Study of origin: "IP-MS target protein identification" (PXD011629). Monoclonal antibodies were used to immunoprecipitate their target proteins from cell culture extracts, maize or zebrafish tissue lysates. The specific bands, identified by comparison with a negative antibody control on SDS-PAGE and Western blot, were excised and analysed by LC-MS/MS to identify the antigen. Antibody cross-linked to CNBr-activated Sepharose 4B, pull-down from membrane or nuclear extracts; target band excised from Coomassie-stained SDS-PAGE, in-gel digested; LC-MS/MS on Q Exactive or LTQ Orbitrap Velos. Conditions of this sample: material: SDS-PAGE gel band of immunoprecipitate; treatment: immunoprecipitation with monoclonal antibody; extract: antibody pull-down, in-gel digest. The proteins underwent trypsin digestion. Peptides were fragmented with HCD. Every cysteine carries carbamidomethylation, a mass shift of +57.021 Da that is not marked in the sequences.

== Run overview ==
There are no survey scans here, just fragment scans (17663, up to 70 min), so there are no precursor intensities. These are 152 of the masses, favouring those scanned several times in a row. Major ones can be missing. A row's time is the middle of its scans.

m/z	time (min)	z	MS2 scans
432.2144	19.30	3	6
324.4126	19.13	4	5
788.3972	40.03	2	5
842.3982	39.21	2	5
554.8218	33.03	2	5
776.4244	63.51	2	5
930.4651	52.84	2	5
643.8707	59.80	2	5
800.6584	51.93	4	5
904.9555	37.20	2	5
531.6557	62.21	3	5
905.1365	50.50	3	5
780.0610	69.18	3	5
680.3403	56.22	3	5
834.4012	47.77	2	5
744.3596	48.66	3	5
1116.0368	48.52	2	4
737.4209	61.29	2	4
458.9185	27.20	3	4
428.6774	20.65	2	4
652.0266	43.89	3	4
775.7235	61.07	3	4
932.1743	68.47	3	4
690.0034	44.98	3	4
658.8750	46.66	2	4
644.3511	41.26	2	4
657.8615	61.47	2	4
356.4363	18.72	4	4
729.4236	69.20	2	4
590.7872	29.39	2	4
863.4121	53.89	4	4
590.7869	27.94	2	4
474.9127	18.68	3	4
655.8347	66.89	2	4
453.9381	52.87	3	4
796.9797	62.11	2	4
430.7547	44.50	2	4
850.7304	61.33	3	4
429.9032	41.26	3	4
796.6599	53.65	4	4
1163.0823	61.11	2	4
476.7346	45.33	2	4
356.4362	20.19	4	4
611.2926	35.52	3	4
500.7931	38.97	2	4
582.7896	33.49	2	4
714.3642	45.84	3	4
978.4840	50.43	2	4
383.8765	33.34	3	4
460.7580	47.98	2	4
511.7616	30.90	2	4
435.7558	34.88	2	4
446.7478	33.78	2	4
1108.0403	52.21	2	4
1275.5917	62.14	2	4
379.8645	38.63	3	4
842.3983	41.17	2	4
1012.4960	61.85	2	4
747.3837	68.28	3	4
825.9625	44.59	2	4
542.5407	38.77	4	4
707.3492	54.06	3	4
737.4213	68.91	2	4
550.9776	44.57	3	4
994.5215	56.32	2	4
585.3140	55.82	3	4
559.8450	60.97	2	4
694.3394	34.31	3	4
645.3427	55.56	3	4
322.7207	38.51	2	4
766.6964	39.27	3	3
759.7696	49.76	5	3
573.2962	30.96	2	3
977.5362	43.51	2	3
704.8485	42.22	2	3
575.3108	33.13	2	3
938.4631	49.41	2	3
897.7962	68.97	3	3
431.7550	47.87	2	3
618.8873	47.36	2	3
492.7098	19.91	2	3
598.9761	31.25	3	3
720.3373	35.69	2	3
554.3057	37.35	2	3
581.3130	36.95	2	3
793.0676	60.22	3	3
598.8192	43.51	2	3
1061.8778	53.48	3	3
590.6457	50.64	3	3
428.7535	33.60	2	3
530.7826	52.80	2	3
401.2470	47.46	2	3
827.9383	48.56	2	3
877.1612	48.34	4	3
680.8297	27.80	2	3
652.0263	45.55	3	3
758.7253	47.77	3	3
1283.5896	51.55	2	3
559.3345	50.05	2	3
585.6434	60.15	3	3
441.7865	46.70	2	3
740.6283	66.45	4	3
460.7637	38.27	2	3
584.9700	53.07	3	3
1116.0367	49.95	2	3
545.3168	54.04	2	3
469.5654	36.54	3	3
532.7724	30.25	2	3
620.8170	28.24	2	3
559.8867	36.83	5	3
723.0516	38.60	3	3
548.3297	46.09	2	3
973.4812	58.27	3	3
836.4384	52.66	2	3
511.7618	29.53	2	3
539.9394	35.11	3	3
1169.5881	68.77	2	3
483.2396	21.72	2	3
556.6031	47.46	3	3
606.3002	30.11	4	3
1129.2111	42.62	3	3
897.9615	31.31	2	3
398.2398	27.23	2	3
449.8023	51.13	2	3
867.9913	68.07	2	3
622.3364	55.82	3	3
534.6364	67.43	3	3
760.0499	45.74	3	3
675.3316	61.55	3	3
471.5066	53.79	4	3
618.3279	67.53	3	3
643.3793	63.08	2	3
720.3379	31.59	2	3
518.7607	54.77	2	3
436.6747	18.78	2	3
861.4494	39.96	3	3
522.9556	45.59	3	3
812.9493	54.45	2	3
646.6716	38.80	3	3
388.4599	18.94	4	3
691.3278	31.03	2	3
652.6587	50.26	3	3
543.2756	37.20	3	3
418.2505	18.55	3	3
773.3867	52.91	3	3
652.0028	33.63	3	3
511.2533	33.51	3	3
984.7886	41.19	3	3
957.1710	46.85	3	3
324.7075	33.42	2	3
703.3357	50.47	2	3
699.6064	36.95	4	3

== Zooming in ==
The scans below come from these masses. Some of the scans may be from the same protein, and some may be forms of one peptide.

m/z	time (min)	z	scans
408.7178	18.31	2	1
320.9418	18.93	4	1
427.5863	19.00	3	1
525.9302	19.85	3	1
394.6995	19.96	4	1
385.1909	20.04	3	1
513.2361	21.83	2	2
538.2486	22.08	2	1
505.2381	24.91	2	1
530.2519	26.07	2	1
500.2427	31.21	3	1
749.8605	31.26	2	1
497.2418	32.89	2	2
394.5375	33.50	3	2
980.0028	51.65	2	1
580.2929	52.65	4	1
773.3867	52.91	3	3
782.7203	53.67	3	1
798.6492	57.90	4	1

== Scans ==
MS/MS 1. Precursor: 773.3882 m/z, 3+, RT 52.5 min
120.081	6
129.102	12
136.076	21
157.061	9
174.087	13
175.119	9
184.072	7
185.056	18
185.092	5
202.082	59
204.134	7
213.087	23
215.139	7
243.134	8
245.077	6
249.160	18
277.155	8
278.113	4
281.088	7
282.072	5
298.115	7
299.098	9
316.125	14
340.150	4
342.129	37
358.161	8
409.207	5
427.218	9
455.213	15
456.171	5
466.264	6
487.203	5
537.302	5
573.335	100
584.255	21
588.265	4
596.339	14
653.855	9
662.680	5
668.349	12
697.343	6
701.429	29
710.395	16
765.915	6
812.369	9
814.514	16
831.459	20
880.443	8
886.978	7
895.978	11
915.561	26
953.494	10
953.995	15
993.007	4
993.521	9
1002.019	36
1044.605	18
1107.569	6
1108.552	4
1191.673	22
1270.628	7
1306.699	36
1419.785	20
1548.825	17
Annotation:
573.335 → y5
202.082 → b2
342.129 → PDE internal
1002.019 → y17++
1306.699 → y11
701.429 → y6
915.561 → y8
213.087 → PD internal
1191.673 → y10
584.255 → PDEIE internal
831.459 → y14++
1419.785 → y12
185.056 → b2-NH3
1044.605 → y9
1548.825 → y13
710.395 → y12++
814.514 → y7
455.213 → PDEI internal
953.995 → y16++ isotope
596.339 → y10++
316.125 → b3
174.087 → a2
668.349 → y17+++
895.978 → y15++
953.494 → y16++
299.098 → b3-NH3
653.855 → y11++
175.119 → y1
243.134 → EI internal
358.161 → DEI internal
298.115 → b3-H2O
886.978 → y15-H2O++
184.072 → b2-H2O
215.139 → TL internal
120.081 → Imm-F
697.343 → PDEIEI internal
245.077 → DE internal
765.915 → y13-H2O++
456.171 → NPDE internal
487.203 → DEIE internal
185.092 → PS internal
993.007 → y17-H2O++
340.150 → DEI-H2O internal
First choice: NSNPDEIEIDFETLKPSTLR
Est. probability: 99%
From: Bromodomain-containing protein 4 (BRD4, O60885, Homo sapiens)

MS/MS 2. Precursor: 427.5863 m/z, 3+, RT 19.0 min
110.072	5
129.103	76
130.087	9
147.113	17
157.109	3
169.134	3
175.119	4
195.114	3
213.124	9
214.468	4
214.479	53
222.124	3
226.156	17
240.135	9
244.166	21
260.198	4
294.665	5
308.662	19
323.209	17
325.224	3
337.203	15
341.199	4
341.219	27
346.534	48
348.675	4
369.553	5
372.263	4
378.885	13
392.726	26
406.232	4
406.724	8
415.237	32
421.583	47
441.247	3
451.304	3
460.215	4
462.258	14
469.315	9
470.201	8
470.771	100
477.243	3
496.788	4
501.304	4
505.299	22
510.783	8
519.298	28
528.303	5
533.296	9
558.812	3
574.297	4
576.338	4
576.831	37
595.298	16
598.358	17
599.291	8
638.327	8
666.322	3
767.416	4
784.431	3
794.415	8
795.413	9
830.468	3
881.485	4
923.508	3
Annotation:
470.771 → b8++
129.103 → y1-H2O
421.583 → precursor-H2O+++
519.298 → b9++
341.219 → y3
244.166 → y2
308.662 → b5++
323.209 → y3-H2O
147.113 → y1
226.156 → y2-H2O
462.258 → b8-NH3++
795.413 → b7-NH3
130.087 → y1-NH3
469.315 → y4
406.724 → b7++
599.291 → b5-NH3
510.783 → b9-NH3++
460.215 → b4
348.675 → b6-NH3++
451.304 → y4-H2O
923.508 → b8-NH3
325.224 → PVK internal
First choice: RESSRPVKPPK
Est. probability: 99%
From: Bromodomain-containing protein 4 (BRD4, O60885, Homo sapiens)

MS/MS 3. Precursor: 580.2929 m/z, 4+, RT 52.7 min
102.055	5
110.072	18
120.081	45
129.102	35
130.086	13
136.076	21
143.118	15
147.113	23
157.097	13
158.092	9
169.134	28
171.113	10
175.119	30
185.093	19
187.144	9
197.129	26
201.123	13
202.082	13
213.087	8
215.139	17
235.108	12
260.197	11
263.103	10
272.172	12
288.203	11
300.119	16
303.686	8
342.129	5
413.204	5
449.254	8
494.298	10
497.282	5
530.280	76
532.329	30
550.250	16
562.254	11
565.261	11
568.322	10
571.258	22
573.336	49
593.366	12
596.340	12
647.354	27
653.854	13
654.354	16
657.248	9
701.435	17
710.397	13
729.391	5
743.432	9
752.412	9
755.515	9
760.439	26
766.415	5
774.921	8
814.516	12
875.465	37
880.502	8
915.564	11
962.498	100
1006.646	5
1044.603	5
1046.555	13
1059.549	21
Same neutral mass as scan 1, at another charge and at about the same time. Shared peaks include that scan's y5, y6, y7, y8, y9, y10++, y11++ and y12++.
Annotation:
573.336 → y5
120.081 → Imm-F
175.119 → y1
701.435 → y6
654.354 → y11++ isotope
710.397 → y12++
653.854 → y11++
202.082 → b2
596.340 → y10++
814.516 → y7
915.564 → y8
288.203 → y2
158.092 → y1-NH3
657.248 → b6
774.921 → y13++
1044.603 → y9
342.129 → PDE internal
102.055 → Imm-E
First choice: NSNPDEIEIDFETLKPSTLR
Est. probability: 99%
From: Bromodomain-containing protein 4 (BRD4, O60885, Homo sapiens)

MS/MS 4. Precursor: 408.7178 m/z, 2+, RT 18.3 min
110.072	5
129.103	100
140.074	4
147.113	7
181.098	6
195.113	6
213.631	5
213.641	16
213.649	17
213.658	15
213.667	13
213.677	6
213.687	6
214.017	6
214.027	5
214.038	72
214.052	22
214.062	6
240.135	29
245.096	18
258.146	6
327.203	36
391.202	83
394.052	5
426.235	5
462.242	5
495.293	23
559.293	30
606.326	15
Annotation:
129.103 → y1-H2O
391.202 → y3
327.203 → a3
559.293 → y5
240.135 → b2-H2O
495.293 → y5-CH4SO
606.326 → b6-CH4SO
147.113 → y1
258.146 → b2
426.235 → b4
462.242 → y4
First choice: KEPAPM(ox)K
Est. probability: 99%
From: Bromodomain-containing protein 4 (BRD4, O60885, Homo sapiens)

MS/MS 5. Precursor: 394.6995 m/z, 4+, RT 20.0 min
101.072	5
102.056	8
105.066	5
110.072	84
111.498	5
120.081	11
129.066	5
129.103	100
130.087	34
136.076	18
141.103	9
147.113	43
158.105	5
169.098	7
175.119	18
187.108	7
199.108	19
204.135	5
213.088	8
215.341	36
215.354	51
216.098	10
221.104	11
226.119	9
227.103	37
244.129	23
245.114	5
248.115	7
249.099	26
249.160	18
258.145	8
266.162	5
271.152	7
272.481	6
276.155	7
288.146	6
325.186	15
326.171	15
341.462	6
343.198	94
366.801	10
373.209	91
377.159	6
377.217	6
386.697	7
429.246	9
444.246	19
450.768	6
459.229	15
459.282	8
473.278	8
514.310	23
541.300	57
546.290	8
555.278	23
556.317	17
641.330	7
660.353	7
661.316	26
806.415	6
Annotation:
129.103 → y1-H2O
343.198 → b3
373.209 → y3
110.072 → Imm-H
541.300 → y5
147.113 → y1
227.103 → b2-NH3
130.087 → y1-NH3
555.278 → b5
244.129 → b2
444.246 → y4
459.229 → y8-NH3++
326.171 → b3-NH3
325.186 → b3-H2O
216.098 → SQ internal
226.119 → b2-H2O
141.103 → PA-CO internal
102.056 → Imm-E
213.088 → PD internal
258.145 → y2-H2O
660.353 → y6-H2O
169.098 → PA internal
276.155 → y2
271.152 → y5++
187.108 → y3++
806.415 → y7
101.072 → Imm-Q
First choice: KDVPDSQQHPAPEK
Est. probability: 99%
From: Bromodomain-containing protein 4 (BRD4, O60885, Homo sapiens)

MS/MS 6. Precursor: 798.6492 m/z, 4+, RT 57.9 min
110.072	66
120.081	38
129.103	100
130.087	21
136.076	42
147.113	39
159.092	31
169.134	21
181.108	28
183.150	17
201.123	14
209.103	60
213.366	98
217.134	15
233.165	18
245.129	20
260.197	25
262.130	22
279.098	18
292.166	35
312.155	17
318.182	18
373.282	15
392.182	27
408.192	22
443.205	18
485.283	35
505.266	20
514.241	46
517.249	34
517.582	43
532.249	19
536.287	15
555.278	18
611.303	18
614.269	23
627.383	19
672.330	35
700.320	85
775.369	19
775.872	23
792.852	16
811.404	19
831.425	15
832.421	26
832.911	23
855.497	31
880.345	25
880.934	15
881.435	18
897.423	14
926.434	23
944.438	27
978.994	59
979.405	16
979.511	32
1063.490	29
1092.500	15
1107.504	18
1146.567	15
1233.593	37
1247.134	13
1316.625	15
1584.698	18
Annotation:
129.103 → y1-H2O
700.320 → b6
110.072 → Imm-H
209.103 → b2
978.994 → y17++
514.241 → b5
136.076 → Imm-Y
147.113 → y1
120.081 → Imm-F
1233.593 → y10
292.166 → YK internal
672.330 → a6
159.092 → Imm-W
1063.490 → y8
181.108 → a2
944.438 → b8
260.197 → y2
926.434 → y7
408.192 → PFY internal
262.130 → b3-H2O
130.087 → y1-NH3
245.129 → PF internal
811.404 → y6
532.249 → y8++
1107.504 → b9
881.435 → y15++ isotope
443.205 → b4
611.303 → PVDVEA internal
279.098 → DY internal
312.155 → PVD internal
536.287 → PFYK internal
831.425 → y21+++
217.134 → PF-CO internal
373.282 → y3
880.934 → y15++
First choice: HAAYAWPFYKPVDVEALGLHDYCDIIK
Est. probability: 99%
From: Bromodomain-containing protein 4 (BRD4, O60885, Homo sapiens)

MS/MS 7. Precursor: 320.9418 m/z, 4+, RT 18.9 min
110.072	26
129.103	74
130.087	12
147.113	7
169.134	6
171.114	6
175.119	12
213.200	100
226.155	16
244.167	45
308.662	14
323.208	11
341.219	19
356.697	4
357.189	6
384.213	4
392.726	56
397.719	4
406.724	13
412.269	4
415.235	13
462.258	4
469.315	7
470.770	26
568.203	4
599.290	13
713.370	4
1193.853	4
Same neutral mass as scan 2, at another charge and at about the same time. Shared peaks include that scan's b5++, b7++, b8++, y1, y2, y3 and y4.
Annotation:
129.103 → y1-H2O
244.167 → y2
470.770 → b8++
341.219 → y3
226.155 → y2-H2O
308.662 → b5++
406.724 → b7++
599.290 → b5-NH3
130.087 → y1-NH3
323.208 → y3-H2O
469.315 → y4
147.113 → y1
357.189 → b6++
171.114 → y3++
462.258 → b8-NH3++
713.370 → b6
397.719 → b7-H2O++
First choice: RESSRPVKPPK
Est. probability: 99%
From: Bromodomain-containing protein 4 (BRD4, O60885, Homo sapiens)

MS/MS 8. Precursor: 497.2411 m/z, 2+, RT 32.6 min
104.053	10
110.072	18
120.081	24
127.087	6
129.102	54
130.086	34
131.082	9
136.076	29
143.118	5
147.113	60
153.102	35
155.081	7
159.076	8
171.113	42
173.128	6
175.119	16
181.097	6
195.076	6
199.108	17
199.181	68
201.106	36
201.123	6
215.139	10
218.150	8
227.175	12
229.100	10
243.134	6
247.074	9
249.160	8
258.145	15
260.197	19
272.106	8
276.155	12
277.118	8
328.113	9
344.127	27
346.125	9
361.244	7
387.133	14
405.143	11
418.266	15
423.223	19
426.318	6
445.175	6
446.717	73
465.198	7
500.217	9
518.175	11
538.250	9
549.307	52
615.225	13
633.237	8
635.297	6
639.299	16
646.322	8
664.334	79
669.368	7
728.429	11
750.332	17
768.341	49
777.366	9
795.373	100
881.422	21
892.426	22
Annotation:
795.373 → y7
664.334 → y6
446.717 → y8++
147.113 → y1
129.102 → y1-H2O
549.307 → y5
171.113 → a2
201.106 → PM-CO internal
130.086 → y1-NH3
344.127 → PMD internal
892.426 → y8
260.197 → y2
199.108 → b2
418.266 → y4
615.225 → b6-H2O
405.143 → DMGT internal
104.053 → Imm-M
215.139 → TI internal
229.100 → PM internal
131.082 → GT-CO internal
777.366 → y7-H2O
247.074 → MD internal
646.322 → y6-H2O
159.076 → GT internal
633.237 → b6
361.244 → y3
181.097 → b2-H2O
445.175 → b4
201.123 → y4-NH3++
First choice: TPMDMGTIK
Est. probability: 99%
From: Bromodomain-containing protein 4 (BRD4, O60885, Homo sapiens)
Probably co-isolated: IIETDFEK (2+, m/z 497.76): b2 227.175, y2 276.155, y3 423.223, y4 538.250, y5 639.299, y6 768.341, y7 881.422

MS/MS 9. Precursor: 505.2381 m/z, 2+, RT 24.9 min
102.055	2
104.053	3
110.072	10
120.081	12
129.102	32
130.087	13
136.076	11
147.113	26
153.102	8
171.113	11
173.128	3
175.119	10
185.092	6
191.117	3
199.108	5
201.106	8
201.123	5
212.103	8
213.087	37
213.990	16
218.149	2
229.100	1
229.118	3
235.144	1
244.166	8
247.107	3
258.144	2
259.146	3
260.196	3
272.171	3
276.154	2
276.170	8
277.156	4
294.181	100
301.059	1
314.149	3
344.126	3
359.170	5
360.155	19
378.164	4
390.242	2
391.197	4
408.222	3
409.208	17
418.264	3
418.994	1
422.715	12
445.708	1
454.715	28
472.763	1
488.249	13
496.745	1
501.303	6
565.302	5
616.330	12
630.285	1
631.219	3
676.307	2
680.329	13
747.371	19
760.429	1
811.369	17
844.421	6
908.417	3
Against scan 8, this peptide measures about 15.99 Da heavier. The peaks in common include scan 8's b2, y1, y2 and y4. Shifted by that mass, divided by the ion's charge: that scan's y5 to 565.302, y6 to 680.329, y7 to 811.369, y8 to 908.417, y8++ to 454.715.
Annotation:
129.102 → y1-H2O
454.715 → y8++
147.113 → y1
747.371 → y7-CH4SO
811.369 → y7
130.087 → y1-NH3
680.329 → y6
616.330 → y6-CH4SO
422.715 → y8-CH4SO++
171.113 → a2
501.303 → y5-CH4SO
844.421 → y8-CH4SO
565.302 → y5
201.123 → y4-NH3++
199.108 → b2
260.196 → y2
104.053 → Imm-M
908.417 → y8
418.264 → y4
344.126 → PMD internal
631.219 → b6-H2O
445.708 → y8-H2O++
First choice: TPMDM(ox)GTIK
Est. probability: 99%
From: Bromodomain-containing protein 4 (BRD4, O60885, Homo sapiens)

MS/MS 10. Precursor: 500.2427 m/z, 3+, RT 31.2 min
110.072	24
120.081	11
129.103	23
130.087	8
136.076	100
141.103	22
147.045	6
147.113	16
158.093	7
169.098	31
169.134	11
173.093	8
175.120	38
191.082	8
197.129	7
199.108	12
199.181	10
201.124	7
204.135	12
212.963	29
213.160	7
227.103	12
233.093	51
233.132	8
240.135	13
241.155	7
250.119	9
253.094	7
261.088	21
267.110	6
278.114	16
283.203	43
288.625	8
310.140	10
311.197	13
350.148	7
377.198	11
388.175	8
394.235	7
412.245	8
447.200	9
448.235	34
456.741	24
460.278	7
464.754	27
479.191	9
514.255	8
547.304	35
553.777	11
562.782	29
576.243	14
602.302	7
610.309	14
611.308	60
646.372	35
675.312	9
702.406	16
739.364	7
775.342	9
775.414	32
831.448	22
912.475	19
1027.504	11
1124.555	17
Annotation:
136.076 → Imm-Y
611.308 → y11++
175.120 → y1
646.372 → y6
547.304 → y5
448.235 → y4
775.414 → y7
562.782 → y10++
456.741 → y8++
110.072 → Imm-H
261.088 → b2-NH3
912.475 → y8
1124.555 → y10
278.114 → b2
576.243 → PPDHE internal
1027.504 → y9
553.777 → y10-H2O++
377.198 → y3
310.140 → PPD internal
479.191 → PDHE internal
447.200 → PPDH internal
250.119 → a2
675.312 → PPDHEV internal
514.255 → y9++
602.302 → y11-H2O++
253.094 → DH internal
158.093 → y1-NH3
350.148 → PDH internal
267.110 → HE internal
First choice: YNPPDHEVVAMAR
Est. probability: 99%
From: Bromodomain-containing protein 4 (BRD4, O60885, Homo sapiens) (or a close relative)

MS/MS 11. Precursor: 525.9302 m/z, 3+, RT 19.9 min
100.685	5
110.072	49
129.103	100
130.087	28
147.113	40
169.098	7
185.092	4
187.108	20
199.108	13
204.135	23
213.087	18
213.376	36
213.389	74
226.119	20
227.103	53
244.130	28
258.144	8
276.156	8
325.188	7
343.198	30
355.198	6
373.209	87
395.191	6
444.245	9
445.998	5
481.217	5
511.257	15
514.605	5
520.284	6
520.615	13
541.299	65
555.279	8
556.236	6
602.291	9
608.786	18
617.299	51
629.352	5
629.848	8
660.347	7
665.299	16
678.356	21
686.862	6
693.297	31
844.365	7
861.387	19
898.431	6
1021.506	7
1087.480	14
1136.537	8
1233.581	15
Same neutral mass as scan 5, at another charge and at about the same time. The peaks in common include that scan's b3, b5, y1, y2, y3, y3++, y4 and y5.
Annotation:
129.103 → y1-H2O
373.209 → y3
541.299 → y5
227.103 → b2-NH3
617.299 → y11++
110.072 → Imm-H
147.113 → y1
693.297 → PDSQQH internal
343.198 → b3
244.130 → b2
130.087 → y1-NH3
678.356 → y6
187.108 → y3++
226.119 → b2-H2O
213.087 → PD internal
608.786 → y11-NH3++
511.257 → y9++
1233.581 → y11
444.245 → y4
602.291 → b11++
555.279 → b5
1136.537 → y10
258.144 → y2-H2O
276.156 → y2
1021.506 → y9
660.347 → y6-H2O
325.188 → b3-H2O
169.098 → PA internal
556.236 → PDSQQ internal
898.431 → b8
355.198 → y3-H2O
395.191 → PAPE internal
481.217 → SQQH internal
185.092 → PD-CO internal
First choice: KDVPDSQQHPAPEK
Est. probability: 99%
From: Bromodomain-containing protein 4 (BRD4, O60885, Homo sapiens)

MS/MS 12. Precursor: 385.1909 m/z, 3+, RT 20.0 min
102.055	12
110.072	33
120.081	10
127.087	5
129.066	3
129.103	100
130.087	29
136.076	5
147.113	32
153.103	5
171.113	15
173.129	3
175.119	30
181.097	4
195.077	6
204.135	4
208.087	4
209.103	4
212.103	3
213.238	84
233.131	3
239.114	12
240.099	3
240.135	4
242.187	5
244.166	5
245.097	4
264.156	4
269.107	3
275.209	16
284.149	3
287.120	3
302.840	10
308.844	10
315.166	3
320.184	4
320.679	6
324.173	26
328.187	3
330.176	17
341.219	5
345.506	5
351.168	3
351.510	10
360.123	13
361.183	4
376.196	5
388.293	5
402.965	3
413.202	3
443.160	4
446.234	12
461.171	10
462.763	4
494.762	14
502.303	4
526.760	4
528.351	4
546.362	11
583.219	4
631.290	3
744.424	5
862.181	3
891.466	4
Annotation:
129.103 → y1-H2O
147.113 → y1
130.087 → y1-NH3
275.209 → y2
171.113 → a2
494.762 → y9-CH4SO++
546.362 → y5
461.171 → b4
351.510 → y9+++
388.293 → y3
744.424 → y7-CH4SO
443.160 → b4-H2O
528.351 → y5-H2O
891.466 → y8-CH4SO
526.760 → y9++
181.097 → b2-H2O
First choice: TPM(ox)DM(ox)GTIKK
Est. probability: 99%
From: Bromodomain-containing protein 4 (BRD4, O60885, Homo sapiens)

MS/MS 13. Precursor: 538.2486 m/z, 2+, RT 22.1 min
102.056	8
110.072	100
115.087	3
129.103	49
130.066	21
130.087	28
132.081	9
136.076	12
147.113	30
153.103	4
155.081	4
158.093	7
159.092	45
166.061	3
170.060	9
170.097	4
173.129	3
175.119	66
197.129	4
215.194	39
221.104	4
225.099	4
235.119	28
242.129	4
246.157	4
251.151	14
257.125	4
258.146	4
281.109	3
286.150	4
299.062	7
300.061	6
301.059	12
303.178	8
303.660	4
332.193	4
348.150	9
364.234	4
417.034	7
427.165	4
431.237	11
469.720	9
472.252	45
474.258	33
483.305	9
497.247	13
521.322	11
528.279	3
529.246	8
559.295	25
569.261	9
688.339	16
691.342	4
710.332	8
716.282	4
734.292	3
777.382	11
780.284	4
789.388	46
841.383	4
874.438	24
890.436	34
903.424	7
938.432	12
Annotation:
110.072 → Imm-H
129.103 → y1-H2O
147.113 → y1
235.119 → b2
130.087 → y1-NH3
874.438 → y8-CH4SO
938.432 → y8
777.382 → y7-CH4SO
469.720 → y8++
348.150 → b3-H2O
529.246 → precursor-H2O++
841.383 → y7
First choice: HPMDM(ox)STIK
Est. probability: 90%
From: Bromodomain-containing protein 4 (BRD4, O60885, Homo sapiens)

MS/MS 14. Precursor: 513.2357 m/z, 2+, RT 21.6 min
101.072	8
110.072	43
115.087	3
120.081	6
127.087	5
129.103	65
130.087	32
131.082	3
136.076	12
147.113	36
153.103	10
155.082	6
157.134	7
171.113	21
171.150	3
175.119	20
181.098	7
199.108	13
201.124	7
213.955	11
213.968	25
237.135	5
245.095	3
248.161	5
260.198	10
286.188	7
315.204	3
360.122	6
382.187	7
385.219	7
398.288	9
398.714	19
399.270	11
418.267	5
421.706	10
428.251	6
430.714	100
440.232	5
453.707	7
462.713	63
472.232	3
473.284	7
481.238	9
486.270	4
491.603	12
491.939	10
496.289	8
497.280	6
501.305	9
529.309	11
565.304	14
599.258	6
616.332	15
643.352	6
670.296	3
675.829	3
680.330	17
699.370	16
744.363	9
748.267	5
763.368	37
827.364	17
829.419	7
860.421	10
Relative to scan 9, the neutral mass is about 16.00 Da heavier. Recurring here: that scan's b2, y1, y2, y4, y5 and y6. Moved by the same mass, divided by the ion's charge: scan 9's y7 to 827.364, y8++ to 462.713.
Annotation:
430.714 → y8-CH4SO++
129.103 → y1-H2O
462.713 → y8++
763.368 → y7-CH4SO
147.113 → y1
130.087 → y1-NH3
171.113 → a2
827.364 → y7
680.330 → y6
616.332 → y6-CH4SO
565.304 → y5
199.108 → b2
260.198 → y2
860.421 → y8-CH4SO
501.305 → y5-CH4SO
481.238 → precursor-CH4SO++
181.098 → b2-H2O
201.124 → y4-NH3++
453.707 → y8-H2O++
360.122 → PM(ox)D internal
418.267 → y4
748.267 → b7-H2O
First choice: TPM(ox)DM(ox)GTIK
Est. probability: 99%
From: Bromodomain-containing protein 4 (BRD4, O60885, Homo sapiens)

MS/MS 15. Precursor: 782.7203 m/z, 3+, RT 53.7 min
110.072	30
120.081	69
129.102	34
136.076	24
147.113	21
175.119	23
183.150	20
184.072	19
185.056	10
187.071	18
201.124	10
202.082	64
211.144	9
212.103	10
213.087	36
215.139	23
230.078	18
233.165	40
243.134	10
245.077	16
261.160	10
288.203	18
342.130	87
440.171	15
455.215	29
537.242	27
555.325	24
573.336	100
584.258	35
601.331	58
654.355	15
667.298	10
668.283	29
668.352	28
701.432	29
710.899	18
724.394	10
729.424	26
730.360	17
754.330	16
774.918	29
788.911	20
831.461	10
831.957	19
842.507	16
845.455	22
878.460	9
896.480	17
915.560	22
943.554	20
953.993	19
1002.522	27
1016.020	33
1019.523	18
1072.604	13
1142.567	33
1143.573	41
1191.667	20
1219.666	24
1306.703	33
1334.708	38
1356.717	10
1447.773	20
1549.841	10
Relative to scan 1, this peptide measures about 28.00 Da heavier. Recurring here: scan 1's b2 and y1. Moved by the same mass: that scan's y5 to 601.331, y6 to 729.424, y7 to 842.507, y8 to 943.554, y9 to 1072.604.
Annotation:
342.130 → PDE internal
120.081 → Imm-F
202.082 → b2
601.331 → y5
1334.708 → y11
584.258 → PDEIE internal
1016.020 → y17++
455.215 → PDEI internal
729.424 → y6
1219.666 → y10
175.119 → y1
845.455 → y14++
943.554 → y8
1447.773 → y12
788.911 → y13++
184.072 → b2-H2O
288.203 → y2
842.507 → y7
1072.604 → y9
185.056 → b2-NH3
724.394 → y12++
First choice: NSNPDEIEIDFETLKPS(fo)TLR
Est. probability: 60%
Other candidates: NSNPDEIEIDFETLKPST(fo)LR (20%); NSNPDEIEIDFET(fo)LKPSTLR (10%)
Localization is not certain.
From: Bromodomain-containing protein 4 (BRD4, O60885, Homo sapiens)

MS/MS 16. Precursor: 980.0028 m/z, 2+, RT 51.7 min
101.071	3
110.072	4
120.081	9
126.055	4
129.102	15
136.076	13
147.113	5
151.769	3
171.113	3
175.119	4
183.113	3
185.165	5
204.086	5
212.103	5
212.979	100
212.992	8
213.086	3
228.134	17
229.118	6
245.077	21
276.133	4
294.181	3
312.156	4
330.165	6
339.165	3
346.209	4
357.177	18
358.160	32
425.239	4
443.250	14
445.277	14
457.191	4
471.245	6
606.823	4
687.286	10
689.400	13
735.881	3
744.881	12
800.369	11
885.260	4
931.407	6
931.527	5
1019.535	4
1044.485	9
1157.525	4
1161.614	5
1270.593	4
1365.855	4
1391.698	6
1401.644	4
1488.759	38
Annotation:
1488.759 → y13
358.160 → b3
129.102 → y1-H2O
443.250 → a4
445.277 → y4
689.400 → y6
744.881 → y13++
687.286 → PTEETE internal
471.245 → b4
229.118 → b2
1391.698 → y12
330.165 → a3
147.113 → y1
931.527 → y8
1161.614 → y10
1401.644 → b12
457.191 → PTEE internal
1270.593 → b11
1157.525 → b10
346.209 → y3
735.881 → y13-H2O++
101.071 → Imm-Q
First choice: IN(deam)ELPTEETEIMIVQAK
Est. probability: 75%
From: Bromodomain-containing protein 4 (BRD4, O60885, Homo sapiens), if the peptide is right

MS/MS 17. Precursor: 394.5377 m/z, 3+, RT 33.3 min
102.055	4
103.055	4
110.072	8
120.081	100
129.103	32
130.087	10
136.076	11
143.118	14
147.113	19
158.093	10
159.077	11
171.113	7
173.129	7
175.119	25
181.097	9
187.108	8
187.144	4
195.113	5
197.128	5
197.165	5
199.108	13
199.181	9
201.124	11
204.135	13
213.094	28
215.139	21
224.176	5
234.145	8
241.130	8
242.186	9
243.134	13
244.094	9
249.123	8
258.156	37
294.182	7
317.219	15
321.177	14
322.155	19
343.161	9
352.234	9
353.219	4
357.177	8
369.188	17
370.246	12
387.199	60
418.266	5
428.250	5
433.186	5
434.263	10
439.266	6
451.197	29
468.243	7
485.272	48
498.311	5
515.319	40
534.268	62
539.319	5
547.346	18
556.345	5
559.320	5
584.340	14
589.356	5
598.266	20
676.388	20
Annotation:
120.081 → Imm-F
534.268 → y4-CH4SO
387.199 → y3-CH4SO
485.272 → b4
258.156 → y2-CH4SO
451.197 → y3
175.119 → y1
598.266 → y4
322.155 → y2
584.340 → b5
370.246 → b3
158.093 → y1-NH3
242.186 → b2
343.161 → QDV internal
352.234 → b3-H2O
357.177 → LQD internal
468.243 → b4-NH3
433.186 → y3-H2O
556.345 → a5
224.176 → b2-H2O
353.219 → b3-NH3
102.055 → Imm-E
First choice: KLQDVFEM(ox)R
Est. probability: 99%
From: Bromodomain-containing protein 4 (BRD4, O60885, Homo sapiens) (or a close relative)

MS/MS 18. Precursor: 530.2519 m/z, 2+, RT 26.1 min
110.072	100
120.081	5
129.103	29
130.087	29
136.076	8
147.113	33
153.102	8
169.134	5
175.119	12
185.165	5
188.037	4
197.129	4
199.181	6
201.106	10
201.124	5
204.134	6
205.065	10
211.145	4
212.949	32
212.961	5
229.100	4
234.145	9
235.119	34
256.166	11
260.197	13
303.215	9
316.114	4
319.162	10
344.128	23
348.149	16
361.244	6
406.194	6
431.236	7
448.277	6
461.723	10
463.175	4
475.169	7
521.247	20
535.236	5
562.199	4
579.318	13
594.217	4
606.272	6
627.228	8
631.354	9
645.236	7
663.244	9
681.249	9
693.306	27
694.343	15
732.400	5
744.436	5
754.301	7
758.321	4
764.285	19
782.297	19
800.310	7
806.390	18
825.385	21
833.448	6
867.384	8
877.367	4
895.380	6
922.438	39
Against scan 13, this peptide measures about 15.99 Da lighter. The peaks in common include scan 13's b2 and y1. Moved by the same mass, divided by the ion's charge: that scan's y7 to 825.385, y8 to 922.438, y8++ to 461.723.
Annotation:
110.072 → Imm-H
922.438 → y8
235.119 → b2
147.113 → y1
130.087 → y1-NH3
129.103 → y1-H2O
344.128 → PMD internal
825.385 → y7
521.247 → precursor-H2O++
782.297 → b7-H2O
348.149 → b3-H2O
694.343 → y6
260.197 → y2
579.318 → y5
461.723 → y8++
201.106 → PM-CO internal
681.249 → b6-H2O
663.244 → PMDMST internal
800.310 → b7
475.169 → PMDM internal
448.277 → y4
361.244 → y3
895.380 → b8-H2O
229.100 → PM internal
594.217 → b5-H2O
463.175 → b4-H2O
562.199 → PMDMS internal
First choice: HPMDMSTIK
Est. probability: 99%
From: Bromodomain-containing protein 4 (BRD4, O60885, Homo sapiens)

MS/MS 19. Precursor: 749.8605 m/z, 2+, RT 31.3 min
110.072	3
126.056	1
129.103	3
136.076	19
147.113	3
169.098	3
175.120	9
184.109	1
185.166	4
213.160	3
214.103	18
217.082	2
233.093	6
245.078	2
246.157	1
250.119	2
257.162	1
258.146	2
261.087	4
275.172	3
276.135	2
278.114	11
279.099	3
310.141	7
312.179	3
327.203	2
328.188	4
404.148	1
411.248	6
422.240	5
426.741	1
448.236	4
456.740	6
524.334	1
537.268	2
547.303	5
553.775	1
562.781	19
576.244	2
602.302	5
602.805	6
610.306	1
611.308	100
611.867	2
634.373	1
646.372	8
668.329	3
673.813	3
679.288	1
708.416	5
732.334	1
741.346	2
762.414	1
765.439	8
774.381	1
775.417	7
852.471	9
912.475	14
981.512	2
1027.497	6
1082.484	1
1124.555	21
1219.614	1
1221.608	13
Same neutral mass as scan 10, in a different charge state and at about the same time. Shared peaks include scan 10's y6, y7, y8, y8++, y9, y10, y10++ and y11++.
Annotation:
611.308 → y11++
1124.555 → y10
136.076 → Imm-Y
562.781 → y10++
912.475 → y8
1221.608 → y11
278.114 → b2
175.120 → y1
646.372 → y6
775.417 → y7
310.141 → PPD internal
1027.497 → y9
456.740 → y8++
602.805 → y11-H2O++ isotope
602.302 → y11-H2O++
547.303 → y5
328.188 → EVV internal
448.236 → y4
261.087 → b2-NH3
668.329 → y12++
110.072 → Imm-H
741.346 → precursor-NH3++
250.119 → a2
576.244 → PPDHE internal
553.775 → y10-H2O++
246.157 → y2
First choice: YNPPDHEVVAMAR
Est. probability: 99%
From: Bromodomain-containing protein 4 (BRD4, O60885, Homo sapiens) (or a close relative)

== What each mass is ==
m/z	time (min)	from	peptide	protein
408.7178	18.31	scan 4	KEPAPM(ox)K	BRD4
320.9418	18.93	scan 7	RESSRPVKPPK	BRD4
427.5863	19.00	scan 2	RESSRPVKPPK	BRD4
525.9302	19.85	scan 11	KDVPDSQQHPAPEK	BRD4
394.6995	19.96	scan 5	KDVPDSQQHPAPEK	BRD4
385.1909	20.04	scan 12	TPM(ox)DM(ox)GTIKK	BRD4
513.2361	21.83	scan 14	TPM(ox)DM(ox)GTIK	BRD4
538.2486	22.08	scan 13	HPMDM(ox)STIK	BRD4
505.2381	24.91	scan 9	TPMDM(ox)GTIK	BRD4
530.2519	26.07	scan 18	HPMDMSTIK	BRD4
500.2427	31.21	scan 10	YNPPDHEVVAMAR	BRD4 (or a close relative)
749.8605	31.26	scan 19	YNPPDHEVVAMAR	BRD4 (or a close relative)
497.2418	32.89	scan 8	TPMDMGTIK	BRD4
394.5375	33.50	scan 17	KLQDVFEM(ox)R	BRD4 (or a close relative)
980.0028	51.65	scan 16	IN(deam)ELPTEETEIMIVQAK (uncertain)	BRD4, if the peptide is right
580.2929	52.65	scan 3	NSNPDEIEIDFETLKPSTLR	BRD4
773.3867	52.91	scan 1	NSNPDEIEIDFETLKPSTLR	BRD4
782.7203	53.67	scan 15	NSNPDEIEIDFETLKPS(fo)TLR (site uncertain)	BRD4
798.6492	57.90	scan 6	HAAYAWPFYKPVDVEALGLHDYCDIIK	BRD4

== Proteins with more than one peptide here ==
- Scans 1, 2, 3, 4, 5, 6, 7, 8, 9, 10, 11, 12, 13, 14, 15, 17, 18 and 19: 10 peptides of Bromodomain-containing protein 4 (BRD4, O60885, Homo sapiens). These scans cover residues 103-112, 322-346, 369-404, 432-453, 586-592 and 646-665 of its 1362 residues. 2 of the peptides could also come from a close relative. Scan 16 may belong here too.